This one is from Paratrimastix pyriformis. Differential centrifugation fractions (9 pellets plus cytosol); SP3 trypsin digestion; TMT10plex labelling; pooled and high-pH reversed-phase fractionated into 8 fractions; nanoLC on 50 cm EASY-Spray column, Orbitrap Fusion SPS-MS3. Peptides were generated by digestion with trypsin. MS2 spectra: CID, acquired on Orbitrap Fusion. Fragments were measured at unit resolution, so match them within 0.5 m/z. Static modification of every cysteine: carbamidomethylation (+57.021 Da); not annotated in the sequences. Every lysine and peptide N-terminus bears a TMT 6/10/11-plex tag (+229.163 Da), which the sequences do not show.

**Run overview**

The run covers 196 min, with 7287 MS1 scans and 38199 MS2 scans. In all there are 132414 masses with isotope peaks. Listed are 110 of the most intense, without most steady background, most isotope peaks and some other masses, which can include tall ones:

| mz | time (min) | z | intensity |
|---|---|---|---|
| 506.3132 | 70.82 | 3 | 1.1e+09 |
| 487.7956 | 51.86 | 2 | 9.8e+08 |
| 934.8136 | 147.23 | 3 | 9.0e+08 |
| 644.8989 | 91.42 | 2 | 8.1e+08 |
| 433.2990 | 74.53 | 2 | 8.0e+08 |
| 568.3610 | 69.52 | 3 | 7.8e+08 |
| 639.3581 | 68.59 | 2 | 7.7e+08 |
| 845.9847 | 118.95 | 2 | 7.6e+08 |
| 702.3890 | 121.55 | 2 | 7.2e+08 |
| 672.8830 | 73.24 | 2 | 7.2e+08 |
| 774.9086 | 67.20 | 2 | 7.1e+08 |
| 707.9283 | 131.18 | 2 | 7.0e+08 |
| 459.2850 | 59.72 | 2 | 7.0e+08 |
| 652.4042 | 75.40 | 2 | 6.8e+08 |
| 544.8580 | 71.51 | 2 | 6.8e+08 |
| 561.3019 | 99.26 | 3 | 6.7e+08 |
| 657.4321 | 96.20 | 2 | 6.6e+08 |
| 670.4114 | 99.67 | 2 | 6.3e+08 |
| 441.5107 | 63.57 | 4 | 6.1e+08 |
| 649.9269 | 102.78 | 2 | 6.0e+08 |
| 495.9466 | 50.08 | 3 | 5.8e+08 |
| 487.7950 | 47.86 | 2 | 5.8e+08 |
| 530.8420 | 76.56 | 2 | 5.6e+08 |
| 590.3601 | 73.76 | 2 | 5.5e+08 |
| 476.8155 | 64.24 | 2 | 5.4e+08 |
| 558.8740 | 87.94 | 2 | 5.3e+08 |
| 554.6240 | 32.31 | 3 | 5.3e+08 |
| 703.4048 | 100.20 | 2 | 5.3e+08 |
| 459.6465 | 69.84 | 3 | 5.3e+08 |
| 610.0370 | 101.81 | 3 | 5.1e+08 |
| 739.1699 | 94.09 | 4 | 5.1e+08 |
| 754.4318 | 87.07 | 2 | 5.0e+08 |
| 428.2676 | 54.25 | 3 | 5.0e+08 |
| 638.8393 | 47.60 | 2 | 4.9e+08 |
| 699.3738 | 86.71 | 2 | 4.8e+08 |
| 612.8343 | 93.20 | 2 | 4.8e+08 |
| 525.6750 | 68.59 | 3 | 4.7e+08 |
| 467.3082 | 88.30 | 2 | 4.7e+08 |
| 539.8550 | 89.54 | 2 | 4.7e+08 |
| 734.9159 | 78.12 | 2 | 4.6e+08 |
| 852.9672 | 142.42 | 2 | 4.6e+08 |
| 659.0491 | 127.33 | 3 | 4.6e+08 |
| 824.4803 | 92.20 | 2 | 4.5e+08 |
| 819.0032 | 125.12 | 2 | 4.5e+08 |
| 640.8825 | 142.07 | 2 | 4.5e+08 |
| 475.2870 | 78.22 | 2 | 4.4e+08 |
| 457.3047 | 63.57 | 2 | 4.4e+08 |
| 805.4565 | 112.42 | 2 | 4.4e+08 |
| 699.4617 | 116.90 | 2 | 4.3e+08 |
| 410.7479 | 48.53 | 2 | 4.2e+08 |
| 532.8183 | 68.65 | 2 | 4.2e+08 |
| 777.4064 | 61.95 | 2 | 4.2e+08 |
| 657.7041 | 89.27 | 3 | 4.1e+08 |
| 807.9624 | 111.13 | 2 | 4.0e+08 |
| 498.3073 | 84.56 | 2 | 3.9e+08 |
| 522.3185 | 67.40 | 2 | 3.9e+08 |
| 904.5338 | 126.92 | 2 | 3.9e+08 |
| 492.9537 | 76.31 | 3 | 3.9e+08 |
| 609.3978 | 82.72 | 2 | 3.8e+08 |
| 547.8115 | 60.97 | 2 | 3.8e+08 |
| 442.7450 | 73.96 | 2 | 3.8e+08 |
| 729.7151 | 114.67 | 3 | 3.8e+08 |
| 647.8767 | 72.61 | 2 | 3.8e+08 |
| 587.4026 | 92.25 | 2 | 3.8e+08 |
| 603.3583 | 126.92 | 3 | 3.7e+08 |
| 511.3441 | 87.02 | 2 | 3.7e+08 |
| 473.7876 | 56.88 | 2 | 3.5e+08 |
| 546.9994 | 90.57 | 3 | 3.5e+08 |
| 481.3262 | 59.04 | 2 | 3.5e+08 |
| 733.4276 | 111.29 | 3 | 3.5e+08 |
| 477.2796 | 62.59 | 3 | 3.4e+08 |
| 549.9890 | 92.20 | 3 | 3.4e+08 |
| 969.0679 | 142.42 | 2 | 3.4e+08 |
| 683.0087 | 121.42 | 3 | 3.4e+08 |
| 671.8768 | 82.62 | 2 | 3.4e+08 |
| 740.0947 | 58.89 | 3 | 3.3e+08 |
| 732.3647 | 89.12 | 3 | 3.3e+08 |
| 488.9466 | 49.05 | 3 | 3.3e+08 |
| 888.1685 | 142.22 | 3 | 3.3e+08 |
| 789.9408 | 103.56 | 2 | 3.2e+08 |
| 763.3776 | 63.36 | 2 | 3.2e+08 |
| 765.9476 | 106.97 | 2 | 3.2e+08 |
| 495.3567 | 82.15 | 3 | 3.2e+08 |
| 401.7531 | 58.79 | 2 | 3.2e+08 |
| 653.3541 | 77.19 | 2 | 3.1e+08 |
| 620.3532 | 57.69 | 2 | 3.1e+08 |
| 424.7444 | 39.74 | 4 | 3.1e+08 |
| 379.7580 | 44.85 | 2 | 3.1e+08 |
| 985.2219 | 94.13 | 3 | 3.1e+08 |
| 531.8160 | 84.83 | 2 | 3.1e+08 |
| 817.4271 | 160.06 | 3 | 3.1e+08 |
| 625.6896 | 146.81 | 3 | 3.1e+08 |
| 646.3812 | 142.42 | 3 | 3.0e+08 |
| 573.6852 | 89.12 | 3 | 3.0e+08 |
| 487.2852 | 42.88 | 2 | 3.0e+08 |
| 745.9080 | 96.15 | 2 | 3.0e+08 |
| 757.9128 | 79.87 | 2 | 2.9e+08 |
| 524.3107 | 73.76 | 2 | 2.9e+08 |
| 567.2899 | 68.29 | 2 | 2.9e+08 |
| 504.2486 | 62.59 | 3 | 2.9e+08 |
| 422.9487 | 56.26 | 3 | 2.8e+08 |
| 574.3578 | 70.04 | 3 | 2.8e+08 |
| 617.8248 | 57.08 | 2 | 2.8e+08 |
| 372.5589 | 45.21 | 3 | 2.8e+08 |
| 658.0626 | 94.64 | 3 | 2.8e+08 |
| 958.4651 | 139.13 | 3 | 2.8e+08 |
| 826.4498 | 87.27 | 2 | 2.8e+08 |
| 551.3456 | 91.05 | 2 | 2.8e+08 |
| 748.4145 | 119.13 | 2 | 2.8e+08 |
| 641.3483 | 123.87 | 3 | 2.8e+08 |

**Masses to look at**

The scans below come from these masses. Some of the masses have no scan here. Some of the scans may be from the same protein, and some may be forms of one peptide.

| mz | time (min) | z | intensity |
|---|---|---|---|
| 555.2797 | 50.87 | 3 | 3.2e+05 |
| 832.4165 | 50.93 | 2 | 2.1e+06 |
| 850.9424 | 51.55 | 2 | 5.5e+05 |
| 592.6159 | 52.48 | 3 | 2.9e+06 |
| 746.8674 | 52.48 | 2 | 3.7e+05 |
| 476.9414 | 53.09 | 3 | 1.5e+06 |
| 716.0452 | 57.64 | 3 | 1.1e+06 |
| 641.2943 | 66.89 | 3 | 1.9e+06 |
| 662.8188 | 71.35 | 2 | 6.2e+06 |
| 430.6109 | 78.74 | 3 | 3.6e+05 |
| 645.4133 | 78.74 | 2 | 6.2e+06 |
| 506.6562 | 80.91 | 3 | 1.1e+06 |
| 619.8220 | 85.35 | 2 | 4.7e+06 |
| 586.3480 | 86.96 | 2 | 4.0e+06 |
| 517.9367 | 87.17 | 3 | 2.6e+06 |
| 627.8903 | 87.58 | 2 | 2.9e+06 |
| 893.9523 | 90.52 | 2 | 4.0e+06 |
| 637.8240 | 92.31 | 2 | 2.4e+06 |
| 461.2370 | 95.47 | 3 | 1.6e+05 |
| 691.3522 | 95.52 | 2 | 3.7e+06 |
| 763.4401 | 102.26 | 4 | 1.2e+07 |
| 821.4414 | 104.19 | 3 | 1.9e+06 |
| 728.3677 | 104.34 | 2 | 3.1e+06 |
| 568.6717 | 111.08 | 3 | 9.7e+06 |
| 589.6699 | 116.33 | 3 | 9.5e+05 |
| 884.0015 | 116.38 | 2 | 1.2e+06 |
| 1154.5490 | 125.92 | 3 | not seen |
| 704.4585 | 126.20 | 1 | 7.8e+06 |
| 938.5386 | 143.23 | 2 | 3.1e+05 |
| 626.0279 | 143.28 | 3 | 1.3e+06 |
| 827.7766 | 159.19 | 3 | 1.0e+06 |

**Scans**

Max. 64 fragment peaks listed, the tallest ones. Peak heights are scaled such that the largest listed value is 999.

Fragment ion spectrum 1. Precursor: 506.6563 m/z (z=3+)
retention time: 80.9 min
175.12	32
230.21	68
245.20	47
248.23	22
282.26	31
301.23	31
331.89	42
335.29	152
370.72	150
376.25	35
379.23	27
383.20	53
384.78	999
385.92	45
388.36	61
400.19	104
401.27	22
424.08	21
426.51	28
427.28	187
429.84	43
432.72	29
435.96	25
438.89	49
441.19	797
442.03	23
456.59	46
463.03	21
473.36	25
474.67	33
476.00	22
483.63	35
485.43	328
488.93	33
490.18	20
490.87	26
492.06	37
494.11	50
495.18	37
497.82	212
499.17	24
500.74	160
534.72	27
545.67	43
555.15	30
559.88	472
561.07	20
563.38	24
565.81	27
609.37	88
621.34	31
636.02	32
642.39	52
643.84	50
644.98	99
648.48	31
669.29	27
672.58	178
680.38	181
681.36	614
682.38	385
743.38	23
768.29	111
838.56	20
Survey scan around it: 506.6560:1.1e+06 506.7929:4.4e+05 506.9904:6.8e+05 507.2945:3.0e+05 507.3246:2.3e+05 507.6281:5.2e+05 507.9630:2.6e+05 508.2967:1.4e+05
Matched peaks: 175.12 y_1 | 301.23 b_1 | 370.72 y_5-NH3^2+ or y_5-H2O^2+ | 379.23 y_5^2+ | 388.36 b_2 | 400.19 y_4 | 401.27 y_4 iso1 | 427.28 y_6-NH3^2+ or y_6-H2O^2+ | 435.96 y_6^2+ | 473.36 a_3 | 559.88 b_6^2+ | 609.37 y_9^2+ | 648.48 b_4 | 672.58 b_9^2+
First choice: ASIFLKPAGR (prob. 85%); other (prob. 15%)
Source protein: Uncharacterized protein (PAPYR_334, A0ABQ8UVE9)

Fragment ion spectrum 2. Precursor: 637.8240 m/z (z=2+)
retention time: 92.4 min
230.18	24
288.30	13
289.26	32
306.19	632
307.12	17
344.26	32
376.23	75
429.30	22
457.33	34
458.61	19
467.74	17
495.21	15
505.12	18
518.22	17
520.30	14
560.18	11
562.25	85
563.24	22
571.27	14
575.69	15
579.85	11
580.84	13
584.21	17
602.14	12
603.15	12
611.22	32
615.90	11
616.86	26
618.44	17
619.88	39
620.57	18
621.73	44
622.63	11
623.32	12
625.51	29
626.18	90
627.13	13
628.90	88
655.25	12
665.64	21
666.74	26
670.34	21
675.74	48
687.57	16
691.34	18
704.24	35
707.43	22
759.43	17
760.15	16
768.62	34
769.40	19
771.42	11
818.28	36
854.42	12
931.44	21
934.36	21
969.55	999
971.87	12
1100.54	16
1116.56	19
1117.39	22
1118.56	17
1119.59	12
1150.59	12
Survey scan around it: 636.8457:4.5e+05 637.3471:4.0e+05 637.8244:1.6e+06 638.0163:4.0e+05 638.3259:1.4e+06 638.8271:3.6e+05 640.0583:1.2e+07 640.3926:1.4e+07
Matched peaks: 289.26 y_2-NH3 | 306.19 y_2 | 344.26 b_1 | 429.30 a_2 | 457.33 b_2 | 628.90 prec-H2O^2+ | 707.43 b_4 | 818.28 y_6 | 931.44 y_7 | 969.55 b_6
First choice: NIYSFDMR (prob. 99%)
Source protein: Uncharacterized protein (PAPYR_6715, A0ABQ8UEH8)

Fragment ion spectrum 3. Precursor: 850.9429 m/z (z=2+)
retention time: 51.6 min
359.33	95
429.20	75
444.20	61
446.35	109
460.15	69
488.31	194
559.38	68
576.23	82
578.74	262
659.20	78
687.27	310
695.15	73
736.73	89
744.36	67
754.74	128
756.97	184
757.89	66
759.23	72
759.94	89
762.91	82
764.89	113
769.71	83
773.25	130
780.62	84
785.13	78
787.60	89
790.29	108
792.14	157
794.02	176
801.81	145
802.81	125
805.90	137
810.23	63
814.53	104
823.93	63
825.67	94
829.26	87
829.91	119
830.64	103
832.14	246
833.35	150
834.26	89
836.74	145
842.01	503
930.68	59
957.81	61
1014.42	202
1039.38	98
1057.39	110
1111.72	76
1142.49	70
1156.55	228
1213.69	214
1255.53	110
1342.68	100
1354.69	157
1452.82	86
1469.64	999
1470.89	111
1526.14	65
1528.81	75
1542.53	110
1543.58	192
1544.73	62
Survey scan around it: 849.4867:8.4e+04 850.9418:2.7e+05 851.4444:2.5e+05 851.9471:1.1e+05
Matched peaks: 359.33 b_1 | 429.20 y_4-NH3 | 446.35 y_4 | 460.15 a_2 | 488.31 b_2 | 559.38 b_3 | 659.20 a_4 | 687.27 b_4 | 744.36 b_5 | 829.26 y_8 | 842.01 prec-H2O^2+ | 1014.42 y_10 | 1039.38 b_8-H2O | 1057.39 b_8 | 1142.49 y_11 | 1156.55 b_9 | 1213.69 y_12 | 1255.53 b_10 | 1342.68 y_13 | 1354.69 b_11 | 1452.82 b_12-NH3 | 1469.64 b_12
First choice: EEAQGQGQVVVDGR (prob. 99%)
Source protein: MFS-type transporter (PAPYR_1197, A0ABQ8UUJ7)

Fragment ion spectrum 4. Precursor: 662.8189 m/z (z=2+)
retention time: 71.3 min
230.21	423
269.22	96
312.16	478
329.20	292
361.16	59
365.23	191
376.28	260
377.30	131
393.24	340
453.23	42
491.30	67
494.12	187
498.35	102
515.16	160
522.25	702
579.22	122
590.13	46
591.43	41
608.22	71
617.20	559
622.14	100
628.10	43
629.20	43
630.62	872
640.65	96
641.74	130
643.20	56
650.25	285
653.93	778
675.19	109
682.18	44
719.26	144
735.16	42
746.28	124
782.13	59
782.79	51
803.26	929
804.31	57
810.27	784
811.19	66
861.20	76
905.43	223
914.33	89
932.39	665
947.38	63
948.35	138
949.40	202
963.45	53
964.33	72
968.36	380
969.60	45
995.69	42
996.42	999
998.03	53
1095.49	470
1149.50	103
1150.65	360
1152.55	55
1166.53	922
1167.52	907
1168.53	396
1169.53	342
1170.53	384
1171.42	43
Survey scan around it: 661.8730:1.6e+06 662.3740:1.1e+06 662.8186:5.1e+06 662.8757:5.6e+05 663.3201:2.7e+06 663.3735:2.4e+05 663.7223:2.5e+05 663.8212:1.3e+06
Matched peaks: 312.16 y_3-NH3 | 329.20 y_3 | 365.23 a_1 | 393.24 b_1 | 494.12 a_2 | 515.16 y_4 | 522.25 b_2 | 579.22 b_3 | 650.25 b_4 | 653.93 prec-H2O^2+ | 675.19 y_5 | 746.28 y_6 | 803.26 y_7 | 804.31 y_7 iso1 | 810.27 b_5 | 811.19 b_5 iso1 | 914.33 y_8-H2O | 932.39 y_8 | 996.42 b_6
First choice: YEGACWPGR (prob. 99%)
Source protein: Pregnancy-associated plasma protein A (PAPYR_7678, A0ABQ8UCF1)

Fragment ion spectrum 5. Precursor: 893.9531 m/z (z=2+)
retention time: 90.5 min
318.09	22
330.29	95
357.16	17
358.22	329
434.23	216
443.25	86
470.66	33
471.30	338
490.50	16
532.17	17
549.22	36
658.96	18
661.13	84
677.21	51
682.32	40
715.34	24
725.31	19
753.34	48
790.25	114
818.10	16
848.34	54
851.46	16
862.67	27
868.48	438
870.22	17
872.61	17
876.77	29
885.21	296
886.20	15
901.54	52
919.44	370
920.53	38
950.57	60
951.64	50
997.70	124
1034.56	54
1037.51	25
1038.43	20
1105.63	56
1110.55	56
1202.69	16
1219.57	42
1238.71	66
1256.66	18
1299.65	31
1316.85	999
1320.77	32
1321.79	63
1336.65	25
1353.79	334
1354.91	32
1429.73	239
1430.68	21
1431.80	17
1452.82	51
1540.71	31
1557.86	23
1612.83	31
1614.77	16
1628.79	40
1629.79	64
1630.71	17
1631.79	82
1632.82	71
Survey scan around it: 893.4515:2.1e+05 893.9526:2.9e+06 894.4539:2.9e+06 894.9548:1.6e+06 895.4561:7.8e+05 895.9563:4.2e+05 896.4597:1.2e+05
Matched peaks: 318.09 y_2-NH3 | 330.29 a_1 | 358.22 b_1 | 434.23 y_3 | 443.25 a_2 | 471.30 b_2 | 549.22 y_4 | 677.21 y_5 | 682.32 b_4 | 715.34 y_12^2+ | 753.34 b_5 | 790.25 y_6 | 851.46 b_6-NH3 | 868.48 b_6 | 885.21 prec-H2O^2+ | 901.54 y_7-H2O | 919.44 y_7 | 920.53 y_7 iso1 | 997.70 b_7 | 1034.56 y_8 | 1105.63 y_9 | 1110.55 b_8 | 1219.57 y_10 | 1238.71 b_9 | 1299.65 y_11-NH3 | 1316.85 y_11 | 1336.65 b_10-NH3 | 1353.79 b_10 | 1354.91 b_10 iso1 | 1429.73 y_12 | 1430.68 y_12 iso1 | 1452.82 b_11 | 1612.83 b_12
First choice: QLPNADELQDVCR (prob. 99%)
Source protein: rRNA-processing protein PIN domain protein (PAPYR_10415, A0ABQ8UBQ0)

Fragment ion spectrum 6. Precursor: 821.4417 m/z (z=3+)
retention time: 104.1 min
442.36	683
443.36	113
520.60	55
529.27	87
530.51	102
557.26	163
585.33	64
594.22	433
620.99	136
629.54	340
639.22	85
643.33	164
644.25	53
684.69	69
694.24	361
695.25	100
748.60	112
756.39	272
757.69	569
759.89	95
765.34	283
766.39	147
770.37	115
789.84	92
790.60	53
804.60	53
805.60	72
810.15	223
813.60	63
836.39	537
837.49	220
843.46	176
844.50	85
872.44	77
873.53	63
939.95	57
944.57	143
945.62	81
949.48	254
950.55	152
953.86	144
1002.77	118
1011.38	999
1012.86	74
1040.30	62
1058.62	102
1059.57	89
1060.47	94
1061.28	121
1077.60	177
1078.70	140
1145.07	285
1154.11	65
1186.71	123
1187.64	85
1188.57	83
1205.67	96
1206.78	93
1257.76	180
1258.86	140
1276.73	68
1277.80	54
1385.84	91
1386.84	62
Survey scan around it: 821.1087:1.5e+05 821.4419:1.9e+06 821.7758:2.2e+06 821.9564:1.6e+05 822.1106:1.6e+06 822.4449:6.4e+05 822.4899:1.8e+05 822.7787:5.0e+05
Matched peaks: 442.36 y_4 | 443.36 y_4 iso1 | 529.27 b_2 | 557.26 y_5 | 629.54 b_9^2+ | 643.33 b_3 | 644.25 b_3 iso1 | 694.24 y_6 | 695.25 y_6 iso1 | 748.60 b_11-H2O^2+ | 756.39 b_4 | 757.69 b_11^2+ | 759.89 y_14^2+ | 765.34 y_7 | 766.39 y_7 iso1 | 836.39 y_8 | 837.49 y_8 iso1 | 843.46 b_5 | 844.50 b_5 iso1 | 944.57 b_6 or b_15-H2O^2+ | 949.48 y_9 | 950.55 y_9 iso1 | 1011.38 b_16^2+ | 1058.62 b_7 | 1060.47 y_19^2+ or y_10-NH3 | 1077.60 y_10 | 1078.70 y_10 iso1 | 1145.07 b_19^2+ | 1186.71 b_8 | 1187.64 b_8 iso1 | 1205.67 y_11 | 1257.76 b_9 | 1258.86 b_9 iso1 | 1276.73 y_12 | 1277.80 y_12 iso1 | 1385.84 b_10 | 1386.84 b_10 iso1
First choice: LWNLSTNQAQQIAAHDGPIR (prob. 99%)
Source protein: Uncharacterized protein (PAPYR_6715, A0ABQ8UEH8)

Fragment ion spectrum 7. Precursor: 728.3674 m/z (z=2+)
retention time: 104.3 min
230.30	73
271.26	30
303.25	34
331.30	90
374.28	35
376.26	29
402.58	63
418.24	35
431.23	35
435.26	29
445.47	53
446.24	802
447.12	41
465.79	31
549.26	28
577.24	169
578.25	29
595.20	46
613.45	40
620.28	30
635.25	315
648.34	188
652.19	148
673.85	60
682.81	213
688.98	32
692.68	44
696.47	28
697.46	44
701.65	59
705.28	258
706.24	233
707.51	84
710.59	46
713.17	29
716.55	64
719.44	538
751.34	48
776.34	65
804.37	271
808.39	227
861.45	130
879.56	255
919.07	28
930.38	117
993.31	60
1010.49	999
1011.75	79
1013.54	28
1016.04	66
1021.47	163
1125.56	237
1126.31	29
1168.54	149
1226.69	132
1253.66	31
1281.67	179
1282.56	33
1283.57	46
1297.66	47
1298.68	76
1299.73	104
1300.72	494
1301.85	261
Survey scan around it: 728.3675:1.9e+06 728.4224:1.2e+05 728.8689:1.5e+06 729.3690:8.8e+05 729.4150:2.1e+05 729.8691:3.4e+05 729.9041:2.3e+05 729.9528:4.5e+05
Matched peaks: 271.26 y_2-NH3 | 303.25 a_1 | 331.30 b_1 | 376.26 y_6^2+ | 435.26 y_3 | 446.24 b_2 | 447.12 b_2 iso1 | 549.26 a_3 | 577.24 b_3 | 595.20 y_4 | 620.28 a_4 | 635.25 y_5-NH3 | 648.34 b_4 | 652.19 y_5 | 705.28 b_5 | 719.44 prec-H2O^2+ | 751.34 y_6 | 804.37 b_6 | 808.39 y_7 | 861.45 b_7 | 879.56 y_8 | 1010.49 y_9 | 1021.47 b_8 | 1125.56 y_10 | 1168.54 b_9 | 1253.66 a_10 | 1281.67 b_10 | 1282.56 b_10 iso1
First choice: TDMAGVGCFLR (prob. 99%)
Source protein: Pre-mRNA-splicing factor cwc2 (PAPYR_5038, A0ABQ8UKN5)

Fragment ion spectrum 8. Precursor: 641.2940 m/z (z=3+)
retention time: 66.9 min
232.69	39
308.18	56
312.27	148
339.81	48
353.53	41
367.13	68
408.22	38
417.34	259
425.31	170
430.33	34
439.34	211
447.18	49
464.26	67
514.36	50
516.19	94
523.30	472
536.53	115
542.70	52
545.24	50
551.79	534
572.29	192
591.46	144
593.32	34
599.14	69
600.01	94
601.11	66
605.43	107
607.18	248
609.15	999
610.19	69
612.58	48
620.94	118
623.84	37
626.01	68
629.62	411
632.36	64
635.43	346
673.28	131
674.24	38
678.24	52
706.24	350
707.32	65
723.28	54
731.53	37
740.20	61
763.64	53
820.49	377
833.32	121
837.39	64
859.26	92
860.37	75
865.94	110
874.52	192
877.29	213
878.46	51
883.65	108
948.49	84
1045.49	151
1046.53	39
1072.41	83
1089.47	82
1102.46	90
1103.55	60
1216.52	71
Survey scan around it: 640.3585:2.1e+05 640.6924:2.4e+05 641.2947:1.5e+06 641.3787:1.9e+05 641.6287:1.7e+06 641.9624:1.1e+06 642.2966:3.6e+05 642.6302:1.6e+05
Matched peaks: 312.27 y_2 | 408.22 y_3-NH3 | 417.34 y_6^2+ | 425.31 y_3 | 439.34 y_11^3+ or b_6^2+ | 447.18 b_2 | 523.30 y_8^2+ | 542.70 y_9-H2O^2+ | 545.24 b_8^2+ | 551.79 y_9^2+ | 572.29 y_4 | 607.18 b_3 | 609.15 y_10^2+ | 635.43 prec-H2O^3+ | 673.28 y_5 | 674.24 y_5 iso1 | 678.24 a_4 | 706.24 b_4 | 707.32 b_4 iso1 | 820.49 b_5 | 833.32 y_6 | 859.26 b_6-H2O | 874.52 b_13^2+ | 877.29 b_6 | 878.46 b_6 iso1 | 948.49 y_7 | 1045.49 y_8 | 1046.53 y_8 iso1 | 1072.41 b_8-NH3 | 1089.47 b_8 | 1102.46 y_9 | 1103.55 y_9 iso1 | 1216.52 y_10
First choice: GCCVNGPDCTFLHR (prob. 99%)
Source protein: Pre-mRNA-splicing factor cwc2 (PAPYR_5038, A0ABQ8UKN5)

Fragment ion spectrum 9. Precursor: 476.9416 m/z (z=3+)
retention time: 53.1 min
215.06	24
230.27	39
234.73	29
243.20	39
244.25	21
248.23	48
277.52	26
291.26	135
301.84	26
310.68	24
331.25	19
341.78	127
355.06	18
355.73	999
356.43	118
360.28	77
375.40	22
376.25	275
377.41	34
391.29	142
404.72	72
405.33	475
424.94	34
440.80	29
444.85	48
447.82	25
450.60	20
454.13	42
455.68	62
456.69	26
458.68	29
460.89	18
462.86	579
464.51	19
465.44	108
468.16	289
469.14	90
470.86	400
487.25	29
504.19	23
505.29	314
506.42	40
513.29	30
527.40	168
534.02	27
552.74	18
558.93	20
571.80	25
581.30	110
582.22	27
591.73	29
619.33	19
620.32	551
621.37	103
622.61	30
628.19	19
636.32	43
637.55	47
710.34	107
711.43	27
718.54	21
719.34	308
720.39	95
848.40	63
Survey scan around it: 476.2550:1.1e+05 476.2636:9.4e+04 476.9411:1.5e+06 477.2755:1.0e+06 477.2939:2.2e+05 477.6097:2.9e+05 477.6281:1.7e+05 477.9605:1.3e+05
Matched peaks: 291.26 b_3^2+ | 331.25 b_1 | 355.73 b_4^2+ | 360.28 y_4^2+ | 376.25 y_1 | 377.41 y_1 iso1 | 405.33 b_5^2+ | 462.86 b_6^2+ | 468.16 b_2 | 469.14 b_2 iso1 | 470.86 prec-H2O^3+ | 487.25 y_2-H2O | 505.29 y_2 | 506.42 y_2 iso1 | 527.40 b_7^2+ | 581.30 b_3 | 582.22 b_3 iso1 | 620.32 y_3 | 621.37 y_3 iso1 | 710.34 b_4 | 711.43 b_4 iso1 | 719.34 y_4 | 720.39 y_4 iso1 | 848.40 y_5
First choice: THLEVDEK (prob. 99%)
Source protein: P-loop nucleoside triphosphate hydrolase superfamily protein (PAPYR_2633, A0ABQ8UPS1)

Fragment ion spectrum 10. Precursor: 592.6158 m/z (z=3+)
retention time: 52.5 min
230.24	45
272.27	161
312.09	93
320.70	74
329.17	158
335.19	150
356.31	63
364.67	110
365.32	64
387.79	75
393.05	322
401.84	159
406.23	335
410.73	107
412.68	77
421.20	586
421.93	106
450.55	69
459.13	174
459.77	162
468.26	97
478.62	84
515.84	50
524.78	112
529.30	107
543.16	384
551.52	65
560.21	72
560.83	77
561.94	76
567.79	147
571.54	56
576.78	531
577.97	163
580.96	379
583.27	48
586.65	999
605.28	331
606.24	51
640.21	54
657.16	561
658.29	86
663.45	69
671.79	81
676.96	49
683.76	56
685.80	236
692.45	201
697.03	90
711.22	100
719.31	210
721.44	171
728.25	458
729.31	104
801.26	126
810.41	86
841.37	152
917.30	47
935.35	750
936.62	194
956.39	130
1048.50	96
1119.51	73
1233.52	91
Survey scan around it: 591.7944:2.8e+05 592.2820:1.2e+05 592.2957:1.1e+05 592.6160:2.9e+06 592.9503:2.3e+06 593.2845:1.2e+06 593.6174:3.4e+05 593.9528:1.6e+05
Matched peaks: 272.27 y_4^2+ | 329.17 y_5^2+ | 335.19 y_2 | 364.67 y_6^2+ | 393.05 b_1 | 406.23 y_3 | 410.73 b_5^2+ | 421.20 y_7^2+ | 459.13 b_6-H2O^2+ | 468.26 b_6^2+ | 478.62 y_8^2+ | 515.84 b_7-H2O^2+ | 524.78 b_7^2+ | 529.30 y_9^2+ | 543.16 y_4 | 560.21 b_8^2+ | 605.28 b_3 | 606.24 b_3 iso1 | 640.21 y_5-NH3 | 657.16 y_5 | 658.29 y_5 iso1 | 676.96 b_10-H2O^2+ | 685.80 b_10^2+ | 692.45 y_12^2+ | 711.22 y_6-NH3 | 719.31 b_4 | 721.44 b_11^2+ | 728.25 y_6 | 729.31 y_6 iso1 | 801.26 b_12^2+ | 841.37 y_7 | 917.30 b_6-H2O | 935.35 b_6 | 956.39 y_8 | 1048.50 b_7 | 1119.51 b_8 | 1233.52 b_9
First choice: YPDNTDLANHACR (prob. 99%)
Source protein: Uncharacterized protein (PAPYR_5278, A0ABQ8UHR1)

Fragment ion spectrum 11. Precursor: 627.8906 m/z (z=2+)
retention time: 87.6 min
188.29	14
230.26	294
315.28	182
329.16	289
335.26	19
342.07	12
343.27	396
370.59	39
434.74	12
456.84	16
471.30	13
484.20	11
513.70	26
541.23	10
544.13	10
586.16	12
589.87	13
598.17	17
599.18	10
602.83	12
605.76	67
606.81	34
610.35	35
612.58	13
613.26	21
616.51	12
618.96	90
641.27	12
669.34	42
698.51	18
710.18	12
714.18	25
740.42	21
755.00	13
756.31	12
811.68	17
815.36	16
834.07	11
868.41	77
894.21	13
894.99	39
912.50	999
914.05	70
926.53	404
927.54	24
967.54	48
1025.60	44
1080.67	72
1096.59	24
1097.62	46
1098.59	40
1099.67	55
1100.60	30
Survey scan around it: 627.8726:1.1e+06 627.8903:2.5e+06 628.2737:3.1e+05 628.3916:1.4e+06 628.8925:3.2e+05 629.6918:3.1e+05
Matched peaks: 315.28 a_1 | 329.16 y_6^2+ | 343.27 b_1 | 618.96 prec-H2O^2+ | 669.34 b_5 | 740.42 b_6 | 868.41 b_7 | 912.50 y_9 | 967.54 b_8 | 1080.67 b_9
First choice: LPTGAAQVLR (prob. 99%)
Source protein: Uncharacterized protein (PAPYR_334, A0ABQ8UVE9)

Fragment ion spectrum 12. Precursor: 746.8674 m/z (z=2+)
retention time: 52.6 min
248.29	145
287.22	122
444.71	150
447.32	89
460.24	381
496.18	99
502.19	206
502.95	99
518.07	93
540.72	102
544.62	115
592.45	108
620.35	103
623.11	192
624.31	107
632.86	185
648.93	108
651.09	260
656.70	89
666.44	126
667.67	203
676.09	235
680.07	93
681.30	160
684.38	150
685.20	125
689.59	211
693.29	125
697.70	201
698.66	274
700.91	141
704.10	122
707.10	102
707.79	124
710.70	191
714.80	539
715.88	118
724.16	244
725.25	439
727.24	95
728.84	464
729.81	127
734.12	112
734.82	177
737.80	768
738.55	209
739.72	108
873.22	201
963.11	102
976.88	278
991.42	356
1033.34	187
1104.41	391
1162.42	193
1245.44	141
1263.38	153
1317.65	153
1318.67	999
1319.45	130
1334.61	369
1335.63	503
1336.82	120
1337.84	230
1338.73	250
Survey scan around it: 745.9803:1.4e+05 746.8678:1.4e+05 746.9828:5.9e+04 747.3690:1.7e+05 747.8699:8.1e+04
Matched peaks: 460.24 b_2 | 502.19 y_4 | 620.35 b_3 | 734.12 b_5 | 737.80 prec-H2O^2+ | 873.22 y_8 | 991.42 b_7 | 1033.34 y_9 | 1104.41 b_8 | 1162.42 y_10 | 1318.67 b_10
First choice: TECGGQELVDR (prob. 99%)
Source protein: Tyrosine-protein kinase ephrin type A/B receptor-like domain-containing protein (PAPYR_7820, A0ABQ8UHI0)

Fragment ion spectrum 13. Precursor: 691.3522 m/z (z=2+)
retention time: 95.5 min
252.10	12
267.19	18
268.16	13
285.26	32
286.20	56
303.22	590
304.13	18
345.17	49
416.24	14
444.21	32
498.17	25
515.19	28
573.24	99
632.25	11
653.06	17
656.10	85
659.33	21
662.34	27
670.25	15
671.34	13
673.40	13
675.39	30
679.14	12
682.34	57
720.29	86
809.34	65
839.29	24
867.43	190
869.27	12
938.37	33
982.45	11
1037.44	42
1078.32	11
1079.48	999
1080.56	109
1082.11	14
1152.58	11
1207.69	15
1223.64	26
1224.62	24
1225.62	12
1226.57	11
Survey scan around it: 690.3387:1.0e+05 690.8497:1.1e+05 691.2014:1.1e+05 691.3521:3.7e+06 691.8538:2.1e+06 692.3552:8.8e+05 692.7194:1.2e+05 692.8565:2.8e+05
Matched peaks: 285.26 y_2-H2O | 286.20 y_2-NH3 | 303.22 y_2 | 345.17 b_1 | 416.24 a_2 | 444.21 b_2 | 498.17 y_4-NH3 | 515.19 y_4 | 573.24 b_3 | 662.34 y_5 | 682.34 prec-H2O^2+ | 720.29 b_4 | 809.34 y_6 | 867.43 b_5 | 938.37 y_7 | 1037.44 y_8 | 1079.48 b_7 | 1080.56 b_7 iso1
First choice: DVEFFPDQR (prob. 99%)
Source protein: Uncharacterized protein (PAPYR_6715, A0ABQ8UEH8)

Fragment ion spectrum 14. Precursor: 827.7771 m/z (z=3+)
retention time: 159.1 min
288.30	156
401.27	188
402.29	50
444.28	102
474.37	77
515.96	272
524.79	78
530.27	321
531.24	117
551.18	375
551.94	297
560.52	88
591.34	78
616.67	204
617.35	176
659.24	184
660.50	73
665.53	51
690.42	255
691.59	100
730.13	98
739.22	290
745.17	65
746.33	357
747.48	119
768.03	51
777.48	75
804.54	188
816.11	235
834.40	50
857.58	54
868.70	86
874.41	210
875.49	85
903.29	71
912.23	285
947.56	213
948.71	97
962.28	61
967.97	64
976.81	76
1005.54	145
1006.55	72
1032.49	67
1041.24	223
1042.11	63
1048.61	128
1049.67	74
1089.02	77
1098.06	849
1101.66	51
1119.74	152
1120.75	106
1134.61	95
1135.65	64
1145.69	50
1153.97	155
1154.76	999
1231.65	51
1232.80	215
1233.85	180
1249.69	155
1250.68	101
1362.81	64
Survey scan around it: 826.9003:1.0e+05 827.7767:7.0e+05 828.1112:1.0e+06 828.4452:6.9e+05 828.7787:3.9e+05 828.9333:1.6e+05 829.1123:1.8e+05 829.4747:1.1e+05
Matched peaks: 288.30 y_2 | 401.27 y_3 | 402.29 y_3 iso1 | 444.28 b_2 | 530.27 y_4 | 531.24 y_4 iso1 | 560.52 b_9^2+ | 591.34 b_3 | 659.24 y_5 | 665.53 b_11-H2O^2+ | 690.42 b_4 | 691.59 b_4 iso1 | 730.13 b_12-H2O^2+ | 739.22 b_12^2+ | 746.33 y_6 | 747.48 y_6 iso1 | 768.03 y_13^2+ | 777.48 b_5 | 804.54 b_13^2+ | 834.40 b_6 | 868.70 b_14^2+ | 874.41 y_7 | 875.49 y_7 iso1 | 912.23 b_15^2+ | 947.56 b_7 | 948.71 b_7 iso1 | 976.81 b_16^2+ | 1005.54 y_8 | 1006.55 y_8 iso1 | 1041.24 b_17^2+ | 1048.61 b_8 | 1049.67 b_8 iso1 | 1098.06 b_18^2+ | 1101.66 b_9-H2O | 1119.74 b_9 | 1120.75 b_9 iso1 | 1134.61 y_9 | 1135.65 y_9 iso1 | 1153.97 b_19^2+ | 1231.65 y_10-H2O | 1232.80 b_10 | 1233.85 b_10 iso1 | 1249.69 y_10 | 1250.68 y_10 iso1 | 1362.81 y_11
First choice: TLFVSGLTALDEMQSEEIIR (prob. 99%)
Source protein: Pre-mRNA-splicing factor cwc2 (PAPYR_5038, A0ABQ8UKN5)

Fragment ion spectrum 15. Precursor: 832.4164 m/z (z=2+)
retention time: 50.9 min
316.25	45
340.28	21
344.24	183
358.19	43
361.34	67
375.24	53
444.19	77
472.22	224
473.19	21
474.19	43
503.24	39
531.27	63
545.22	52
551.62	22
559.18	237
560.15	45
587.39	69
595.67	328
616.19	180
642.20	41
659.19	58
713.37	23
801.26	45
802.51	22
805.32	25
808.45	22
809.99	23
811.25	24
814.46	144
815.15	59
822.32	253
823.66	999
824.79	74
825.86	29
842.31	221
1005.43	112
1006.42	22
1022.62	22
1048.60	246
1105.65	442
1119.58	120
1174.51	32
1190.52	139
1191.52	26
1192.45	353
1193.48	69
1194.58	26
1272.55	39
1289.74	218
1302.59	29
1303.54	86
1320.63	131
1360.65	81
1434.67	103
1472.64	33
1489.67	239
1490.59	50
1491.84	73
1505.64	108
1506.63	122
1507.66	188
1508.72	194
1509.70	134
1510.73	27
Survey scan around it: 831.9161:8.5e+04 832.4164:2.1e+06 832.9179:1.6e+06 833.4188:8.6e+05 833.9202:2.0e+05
Matched peaks: 316.25 a_1 | 344.24 b_1 | 358.19 y_3-NH3 | 375.24 y_3 | 444.19 a_2 | 472.22 b_2 | 473.19 b_2 iso1 | 474.19 y_4 | 531.27 a_3 | 545.22 y_5 | 559.18 b_3 | 560.15 b_3 iso1 | 616.19 b_4 | 642.20 y_6-NH3 | 659.19 y_6 | 713.37 b_5 | 805.32 y_7-NH3 | 814.46 a_6 | 822.32 y_7 | 823.66 prec-H2O^2+ | 842.31 b_6 | 1005.43 b_7 | 1006.42 b_7 iso1 | 1048.60 y_9 | 1105.65 y_10 | 1119.58 b_8 | 1174.51 y_11-H2O | 1190.52 b_9 | 1191.52 b_9 iso1 | 1192.45 y_11 | 1193.48 y_11 iso1 | 1272.55 b_10-NH3 | 1289.74 b_10 | 1302.59 y_12-H2O | 1303.54 y_12-NH3 | 1320.63 y_12 | 1360.65 b_11 | 1472.64 b_12-NH3 | 1489.67 b_12 | 1490.59 b_12 iso1
First choice: NQSGPEYNAVAER (prob. 99%)
Source protein: Microtubule-associated protein RP/EB family member 1C (PAPYR_1325, A0ABQ8USN1)

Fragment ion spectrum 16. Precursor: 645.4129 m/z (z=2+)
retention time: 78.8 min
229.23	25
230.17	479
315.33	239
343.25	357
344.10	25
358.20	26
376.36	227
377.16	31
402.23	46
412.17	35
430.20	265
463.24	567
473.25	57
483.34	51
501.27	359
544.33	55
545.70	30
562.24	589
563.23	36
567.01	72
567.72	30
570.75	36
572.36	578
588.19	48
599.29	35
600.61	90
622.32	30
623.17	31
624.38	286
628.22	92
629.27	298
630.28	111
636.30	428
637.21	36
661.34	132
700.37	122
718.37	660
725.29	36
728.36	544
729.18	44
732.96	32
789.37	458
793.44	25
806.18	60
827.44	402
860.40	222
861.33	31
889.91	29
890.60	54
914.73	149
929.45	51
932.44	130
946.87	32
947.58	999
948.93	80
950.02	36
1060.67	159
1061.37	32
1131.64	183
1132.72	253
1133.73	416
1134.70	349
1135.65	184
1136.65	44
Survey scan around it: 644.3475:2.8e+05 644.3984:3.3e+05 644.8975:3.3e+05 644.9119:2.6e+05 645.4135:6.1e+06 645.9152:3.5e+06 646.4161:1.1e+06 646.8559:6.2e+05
Matched peaks: 315.33 a_1 | 343.25 b_1 | 358.20 y_1-H2O | 376.36 y_1 | 377.16 y_1 iso1 | 402.23 a_2 | 412.17 b_2-H2O | 430.20 b_2 | 463.24 y_2 | 473.25 a_3 | 483.34 b_3-H2O | 501.27 b_3 | 562.24 y_3 | 563.23 y_3 iso1 | 572.36 b_4 | 629.27 b_5 | 630.28 b_5 iso1 | 636.30 prec-H2O^2+ | 661.34 y_4 | 700.37 y_5-H2O or a_6 | 718.37 y_5 | 728.36 b_6 | 729.18 b_6 iso1 | 789.37 y_6 | 827.44 b_7 | 860.40 y_7 | 861.33 y_7 iso1 | 929.45 y_8-H2O | 947.58 y_8
First choice: ISAAGVVSK (prob. 99%)
Source protein: Uncharacterized protein (PAPYR_5278, A0ABQ8UHR1)

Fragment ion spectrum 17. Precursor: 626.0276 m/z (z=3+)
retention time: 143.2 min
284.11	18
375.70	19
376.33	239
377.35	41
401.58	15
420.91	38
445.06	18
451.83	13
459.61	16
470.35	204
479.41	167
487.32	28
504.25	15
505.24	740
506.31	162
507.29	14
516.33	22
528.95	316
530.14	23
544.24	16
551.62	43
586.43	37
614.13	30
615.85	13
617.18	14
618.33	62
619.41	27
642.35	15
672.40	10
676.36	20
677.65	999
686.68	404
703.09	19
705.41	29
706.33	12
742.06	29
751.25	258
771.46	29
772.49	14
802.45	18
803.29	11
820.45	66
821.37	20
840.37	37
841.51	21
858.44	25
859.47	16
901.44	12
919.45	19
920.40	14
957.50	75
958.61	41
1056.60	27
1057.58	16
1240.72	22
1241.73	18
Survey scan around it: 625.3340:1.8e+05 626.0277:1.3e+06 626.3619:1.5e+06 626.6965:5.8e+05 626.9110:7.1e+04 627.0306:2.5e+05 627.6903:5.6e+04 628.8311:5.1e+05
Matched peaks: 376.33 y_1 | 377.35 y_1 iso1 | 420.91 b_6-H2O^2+ | 470.35 b_7-H2O^2+ | 479.41 b_7^2+ | 487.32 y_2-H2O | 505.24 y_2 | 506.31 y_2 iso1 | 528.95 b_8^2+ | 586.43 b_9^2+ | 677.65 b_11-H2O^2+ | 686.68 b_11^2+ | 705.41 y_4 | 706.33 y_4 iso1 | 742.06 b_12-H2O^2+ | 751.25 b_12^2+ | 771.46 b_5 | 772.49 b_5 iso1 | 820.45 y_5 | 821.37 y_5 iso1 | 840.37 b_6-H2O | 841.51 b_6-H2O iso1 | 858.44 b_6 | 859.47 b_6 iso1 | 957.50 b_7 | 958.61 b_7 iso1 | 1056.60 b_8 | 1057.58 b_8 iso1 | 1240.72 b_10-H2O | 1241.73 b_10-H2O iso1
First choice: VAELESVVDSLEK (prob. 99%)
Source protein: Microtubule-associated protein RP/EB family member 1C (PAPYR_1325, A0ABQ8USN1)

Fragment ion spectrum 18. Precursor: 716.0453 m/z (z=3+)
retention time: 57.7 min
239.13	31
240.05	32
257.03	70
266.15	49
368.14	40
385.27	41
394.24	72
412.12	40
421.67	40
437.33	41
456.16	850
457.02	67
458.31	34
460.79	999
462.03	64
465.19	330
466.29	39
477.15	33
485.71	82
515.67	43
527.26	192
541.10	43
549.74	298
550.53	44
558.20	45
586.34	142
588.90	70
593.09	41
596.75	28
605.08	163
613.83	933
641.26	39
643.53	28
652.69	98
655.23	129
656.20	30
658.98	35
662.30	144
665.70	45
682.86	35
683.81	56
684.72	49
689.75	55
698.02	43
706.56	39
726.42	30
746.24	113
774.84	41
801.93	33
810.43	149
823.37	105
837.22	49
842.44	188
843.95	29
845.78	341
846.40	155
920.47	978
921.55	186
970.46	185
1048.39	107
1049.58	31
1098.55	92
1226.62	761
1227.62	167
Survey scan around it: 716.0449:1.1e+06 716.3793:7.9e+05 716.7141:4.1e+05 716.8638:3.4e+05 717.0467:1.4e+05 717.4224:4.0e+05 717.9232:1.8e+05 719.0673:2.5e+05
Matched peaks: 412.12 y_9^2+ | 456.16 y_4 | 457.02 y_4 iso1 | 458.31 b_2 | 460.79 y_10^2+ | 485.71 b_6^2+ | 527.26 y_5 | 549.74 b_7^2+ | 586.34 b_3 | 588.90 y_12^2+ | 613.83 b_8^2+ | 652.69 y_13^2+ | 655.23 y_7 | 656.20 y_7 iso1 | 662.30 b_9^2+ | 726.42 y_8 | 746.24 b_11^2+ | 774.84 b_12^2+ | 810.43 b_13^2+ | 823.37 y_9 | 842.44 b_5 | 845.78 b_14^2+ | 920.47 y_10 | 921.55 y_10 iso1 | 970.46 b_6 | 1048.39 y_11 | 1049.58 y_11 iso1 | 1098.55 b_7 | 1226.62 b_8 | 1227.62 b_8 iso1
First choice: DLQQQQQQPPAGAAPPSR (prob. 99%)
Source protein: Transcription factor (PAPYR_792, A0ABQ8UYX6)

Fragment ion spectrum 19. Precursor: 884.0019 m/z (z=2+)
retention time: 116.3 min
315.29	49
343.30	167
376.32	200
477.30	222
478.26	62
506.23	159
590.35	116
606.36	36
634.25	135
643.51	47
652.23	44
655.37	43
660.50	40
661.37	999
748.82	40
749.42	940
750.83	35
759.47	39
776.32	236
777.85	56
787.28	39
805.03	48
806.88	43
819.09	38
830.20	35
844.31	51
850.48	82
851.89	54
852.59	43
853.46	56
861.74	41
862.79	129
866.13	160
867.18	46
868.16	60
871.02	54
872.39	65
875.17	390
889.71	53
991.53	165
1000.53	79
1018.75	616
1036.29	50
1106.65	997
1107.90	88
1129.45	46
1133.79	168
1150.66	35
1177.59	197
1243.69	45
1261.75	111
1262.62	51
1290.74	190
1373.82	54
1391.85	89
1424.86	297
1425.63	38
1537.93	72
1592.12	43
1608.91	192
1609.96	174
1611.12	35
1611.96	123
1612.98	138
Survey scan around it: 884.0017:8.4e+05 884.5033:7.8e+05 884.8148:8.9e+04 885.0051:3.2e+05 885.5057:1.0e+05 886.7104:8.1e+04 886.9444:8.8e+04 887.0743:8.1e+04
Matched peaks: 315.29 a_1 | 343.30 b_1 | 376.32 y_1 | 477.30 y_2 | 506.23 b_2 | 590.35 y_3 | 606.36 a_3 | 634.25 b_3 | 643.51 y_4-H2O | 661.37 y_4 | 749.42 b_4 | 759.47 y_5-NH3 | 776.32 y_5 | 850.48 a_5 | 875.17 prec-H2O^2+ | 889.71 y_6 | 991.53 b_6 | 1000.53 y_7-H2O | 1018.75 y_7 | 1106.65 b_7 | 1133.79 y_8 | 1177.59 b_8 | 1243.69 y_9-H2O | 1261.75 y_9 | 1262.62 y_9 iso1 | 1290.74 b_9 | 1373.82 b_10-H2O | 1391.85 b_10 | 1424.86 y_10
First choice: LYQDEIDALTK (prob. 99%)
Source protein: CCAAT-displacement protein alternatively spliced product (PAPYR_4121, A0ABQ9YMU6)

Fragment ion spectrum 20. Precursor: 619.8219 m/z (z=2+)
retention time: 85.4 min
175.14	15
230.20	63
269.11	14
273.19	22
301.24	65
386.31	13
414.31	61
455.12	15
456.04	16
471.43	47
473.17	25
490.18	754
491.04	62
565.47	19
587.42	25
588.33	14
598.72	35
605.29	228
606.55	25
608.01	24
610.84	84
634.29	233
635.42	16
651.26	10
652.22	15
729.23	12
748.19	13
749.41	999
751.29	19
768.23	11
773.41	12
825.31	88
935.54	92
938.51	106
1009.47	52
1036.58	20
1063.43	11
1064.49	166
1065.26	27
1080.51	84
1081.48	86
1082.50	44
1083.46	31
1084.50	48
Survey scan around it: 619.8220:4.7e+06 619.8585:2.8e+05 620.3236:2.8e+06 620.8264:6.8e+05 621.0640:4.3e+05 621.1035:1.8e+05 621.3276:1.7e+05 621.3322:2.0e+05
Matched peaks: 175.14 y_1 | 273.19 a_1 | 301.24 b_1 | 414.31 b_2 | 471.43 b_3 | 473.17 y_3-NH3 | 490.18 y_3 | 491.04 y_3 iso1 | 587.42 y_4-H2O | 605.29 y_4 | 610.84 prec-H2O^2+ | 634.29 b_4 | 635.42 b_4 iso1 | 749.41 b_5 | 825.31 y_6 | 935.54 b_6 | 938.51 y_7 | 1064.49 b_7
First choice: ALGYDWER (prob. 99%)
Source protein: Uncharacterized protein (PAPYR_6715, A0ABQ8UEH8)

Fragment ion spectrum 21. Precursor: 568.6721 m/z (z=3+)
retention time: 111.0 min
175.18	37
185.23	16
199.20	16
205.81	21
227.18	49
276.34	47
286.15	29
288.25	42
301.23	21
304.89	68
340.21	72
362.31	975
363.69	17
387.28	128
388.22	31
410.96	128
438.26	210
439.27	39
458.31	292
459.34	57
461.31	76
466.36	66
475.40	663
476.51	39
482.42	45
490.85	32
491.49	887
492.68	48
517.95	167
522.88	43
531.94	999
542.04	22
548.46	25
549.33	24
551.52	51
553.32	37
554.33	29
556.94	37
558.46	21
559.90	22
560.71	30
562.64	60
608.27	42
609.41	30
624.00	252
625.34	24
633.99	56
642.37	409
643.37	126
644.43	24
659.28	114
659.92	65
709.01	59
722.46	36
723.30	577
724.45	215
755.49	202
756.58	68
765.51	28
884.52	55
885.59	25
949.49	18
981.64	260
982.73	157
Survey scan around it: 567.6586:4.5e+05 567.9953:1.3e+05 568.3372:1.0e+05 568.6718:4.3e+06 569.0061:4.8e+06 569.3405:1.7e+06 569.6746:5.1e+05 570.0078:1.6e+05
Matched peaks: 175.18 y_1 | 286.15 y_5^2+ | 288.25 y_2 | 301.23 b_1 | 362.31 b_5^2+ | 387.28 y_3 | 388.22 y_3 iso1 | 410.96 b_6^2+ | 438.26 b_2 | 439.27 b_2 iso1 | 458.31 y_4 | 459.34 y_4 iso1 | 475.40 b_7^2+ | 491.49 y_9^2+ | 531.94 b_8^2+ | 608.27 b_4 | 624.00 b_10^2+ | 633.99 y_12^2+ | 642.37 y_6 | 643.37 y_6 iso1 | 659.28 b_11^2+ | 709.01 b_12^2+ | 723.30 b_5 | 724.45 b_5 iso1 | 755.49 y_7 | 756.58 y_7 iso1 | 765.51 b_13^2+ | 884.52 y_8 | 885.59 y_8 iso1 | 949.49 b_7 | 981.64 y_9 | 982.73 y_9 iso1
First choice: AHLGDPELALAVLR (prob. 99%)
Source protein: Uncharacterized protein (PAPYR_5278, A0ABQ8UHR1)

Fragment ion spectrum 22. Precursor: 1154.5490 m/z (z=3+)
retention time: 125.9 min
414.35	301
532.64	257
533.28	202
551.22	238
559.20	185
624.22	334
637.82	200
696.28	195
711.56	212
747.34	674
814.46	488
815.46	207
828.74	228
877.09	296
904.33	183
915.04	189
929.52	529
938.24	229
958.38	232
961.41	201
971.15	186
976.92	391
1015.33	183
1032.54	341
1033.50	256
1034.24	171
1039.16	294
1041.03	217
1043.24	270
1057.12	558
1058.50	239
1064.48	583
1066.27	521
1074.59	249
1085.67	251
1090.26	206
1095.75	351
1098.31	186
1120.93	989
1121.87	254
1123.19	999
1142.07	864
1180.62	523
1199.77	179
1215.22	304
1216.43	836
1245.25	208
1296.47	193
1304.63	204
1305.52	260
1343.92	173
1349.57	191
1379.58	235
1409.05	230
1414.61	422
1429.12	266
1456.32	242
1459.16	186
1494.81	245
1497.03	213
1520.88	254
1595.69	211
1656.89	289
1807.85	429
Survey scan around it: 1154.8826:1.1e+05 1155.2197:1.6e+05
Matched peaks: 414.35 b_2 | 533.28 b_3-H2O or b_8^2+ | 551.22 b_3 | 637.82 b_10^2+ | 711.56 b_11^2+ | 747.34 y_13^2+ or b_12^2+ | 828.74 b_13^2+ | 877.09 b_14^2+ | 904.33 y_16^2+ | 958.38 y_8-NH3 | 1032.54 y_9 | 1033.50 y_9 iso1 | 1064.48 b_8 | 1085.67 y_19-H2O^2+ | 1142.07 b_19^2+ | 1199.77 y_21^2+ | 1456.32 y_26^2+
First choice: IAHPDVSDPLFAYPDTDAQFGDDQDVVER (prob. 90%)
Source protein: Pre-mRNA-splicing factor cwc2 (PAPYR_5038, A0ABQ8UKN5)

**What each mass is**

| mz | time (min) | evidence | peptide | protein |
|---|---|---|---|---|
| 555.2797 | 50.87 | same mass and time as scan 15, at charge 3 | NQSGPEYNAVAER | Microtubule-associated protein RP/EB family member 1C (A0ABQ8USN1) |
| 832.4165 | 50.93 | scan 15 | NQSGPEYNAVAER | Microtubule-associated protein RP/EB family member 1C (A0ABQ8USN1) |
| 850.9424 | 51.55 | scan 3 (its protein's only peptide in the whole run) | EEAQGQGQVVVDGR | MFS-type transporter (A0ABQ8UUJ7) (rests on one peptide) |
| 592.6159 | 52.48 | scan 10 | YPDNTDLANHACR | Uncharacterized protein (A0ABQ8UHR1) |
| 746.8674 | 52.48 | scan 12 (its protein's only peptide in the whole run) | TECGGQELVDR | Tyrosine-protein kinase ephrin type A/B receptor-like domain-containing protein (A0ABQ8UHI0) (rests on one peptide) |
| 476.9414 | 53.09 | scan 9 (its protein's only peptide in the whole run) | THLEVDEK | P-loop nucleoside triphosphate hydrolase superfamily protein (A0ABQ8UPS1) (rests on one peptide) |
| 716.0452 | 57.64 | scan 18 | DLQQQQQQPPAGAAPPSR | Transcription factor (A0ABQ8UYX6) |
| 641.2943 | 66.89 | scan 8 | GCCVNGPDCTFLHR | Pre-mRNA-splicing factor cwc2 (A0ABQ8UKN5) |
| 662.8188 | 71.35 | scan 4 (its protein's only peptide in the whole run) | YEGACWPGR | Pregnancy-associated plasma protein A (A0ABQ8UCF1) (rests on one peptide) |
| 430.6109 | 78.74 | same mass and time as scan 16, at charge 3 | ISAAGVVSK | Uncharacterized protein (A0ABQ8UHR1) |
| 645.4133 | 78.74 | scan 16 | ISAAGVVSK | Uncharacterized protein (A0ABQ8UHR1) |
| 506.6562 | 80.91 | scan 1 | ASIFLKPAGR | Uncharacterized protein (A0ABQ8UVE9) |
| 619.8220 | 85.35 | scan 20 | ALGYDWER | Uncharacterized protein (A0ABQ8UEH8) |
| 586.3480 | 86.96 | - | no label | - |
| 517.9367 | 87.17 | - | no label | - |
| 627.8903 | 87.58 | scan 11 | LPTGAAQVLR | Uncharacterized protein (A0ABQ8UVE9) |
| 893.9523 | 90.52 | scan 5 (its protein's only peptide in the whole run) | QLPNADELQDVCR | rRNA-processing protein PIN domain protein (A0ABQ8UBQ0) (rests on one peptide) |
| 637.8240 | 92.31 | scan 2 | NIYSFDMR | Uncharacterized protein (A0ABQ8UEH8) |
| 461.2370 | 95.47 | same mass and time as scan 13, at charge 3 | DVEFFPDQR | Uncharacterized protein (A0ABQ8UEH8) |
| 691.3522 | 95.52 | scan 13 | DVEFFPDQR | Uncharacterized protein (A0ABQ8UEH8) |
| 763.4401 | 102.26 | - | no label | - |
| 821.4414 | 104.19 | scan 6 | LWNLSTNQAQQIAAHDGPIR | Uncharacterized protein (A0ABQ8UEH8) |
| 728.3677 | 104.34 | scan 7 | TDMAGVGCFLR | Pre-mRNA-splicing factor cwc2 (A0ABQ8UKN5) |
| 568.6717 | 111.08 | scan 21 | AHLGDPELALAVLR | Uncharacterized protein (A0ABQ8UHR1) |
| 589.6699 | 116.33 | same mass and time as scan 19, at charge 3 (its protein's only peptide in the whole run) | LYQDEIDALTK | CCAAT-displacement protein alternatively spliced product (A0ABQ9YMU6) (rests on one peptide) |
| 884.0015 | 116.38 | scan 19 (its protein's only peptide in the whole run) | LYQDEIDALTK | CCAAT-displacement protein alternatively spliced product (A0ABQ9YMU6) (rests on one peptide) |
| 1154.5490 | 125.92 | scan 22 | IAHPDVSDPLFAYPDTDAQFGDDQDVVER | Pre-mRNA-splicing factor cwc2 (A0ABQ8UKN5) |
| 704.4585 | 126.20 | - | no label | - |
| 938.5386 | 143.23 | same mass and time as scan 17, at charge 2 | VAELESVVDSLEK | Microtubule-associated protein RP/EB family member 1C (A0ABQ8USN1) |
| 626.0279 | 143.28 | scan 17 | VAELESVVDSLEK | Microtubule-associated protein RP/EB family member 1C (A0ABQ8USN1) |
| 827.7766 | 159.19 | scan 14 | TLFVSGLTALDEMQSEEIIR | Pre-mRNA-splicing factor cwc2 (A0ABQ8UKN5) |

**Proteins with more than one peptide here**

- Scans 1 and 11: 2 peptides of Uncharacterized protein (PAPYR_334, A0ABQ8UVE9). These scans cover residues 26-35 and 84-93 of its 138 residues.
- Scans 2, 6, 13 and 20: 4 peptides of Uncharacterized protein (PAPYR_6715, A0ABQ8UEH8). These scans cover residues 99-127, 176-183 and 309-316 of its 348 residues.
- Scans 7, 8, 14 and 22: 4 peptides of Pre-mRNA-splicing factor cwc2 (PAPYR_5038, A0ABQ8UKN5). These scans cover residues 72-85, 112-122, 126-145 and 476-504 of its 663 residues.
- Scans 10, 16 and 21: 3 peptides of Uncharacterized protein (PAPYR_5278, A0ABQ8UHR1). These scans cover residues 57-65, 208-220 and 251-264 of its 634 residues.
- Scans 15 and 17: 2 peptides of Microtubule-associated protein RP/EB family member 1C (PAPYR_1325, A0ABQ8USN1). These scans cover residues 121-133 and 245-257 of its 365 residues.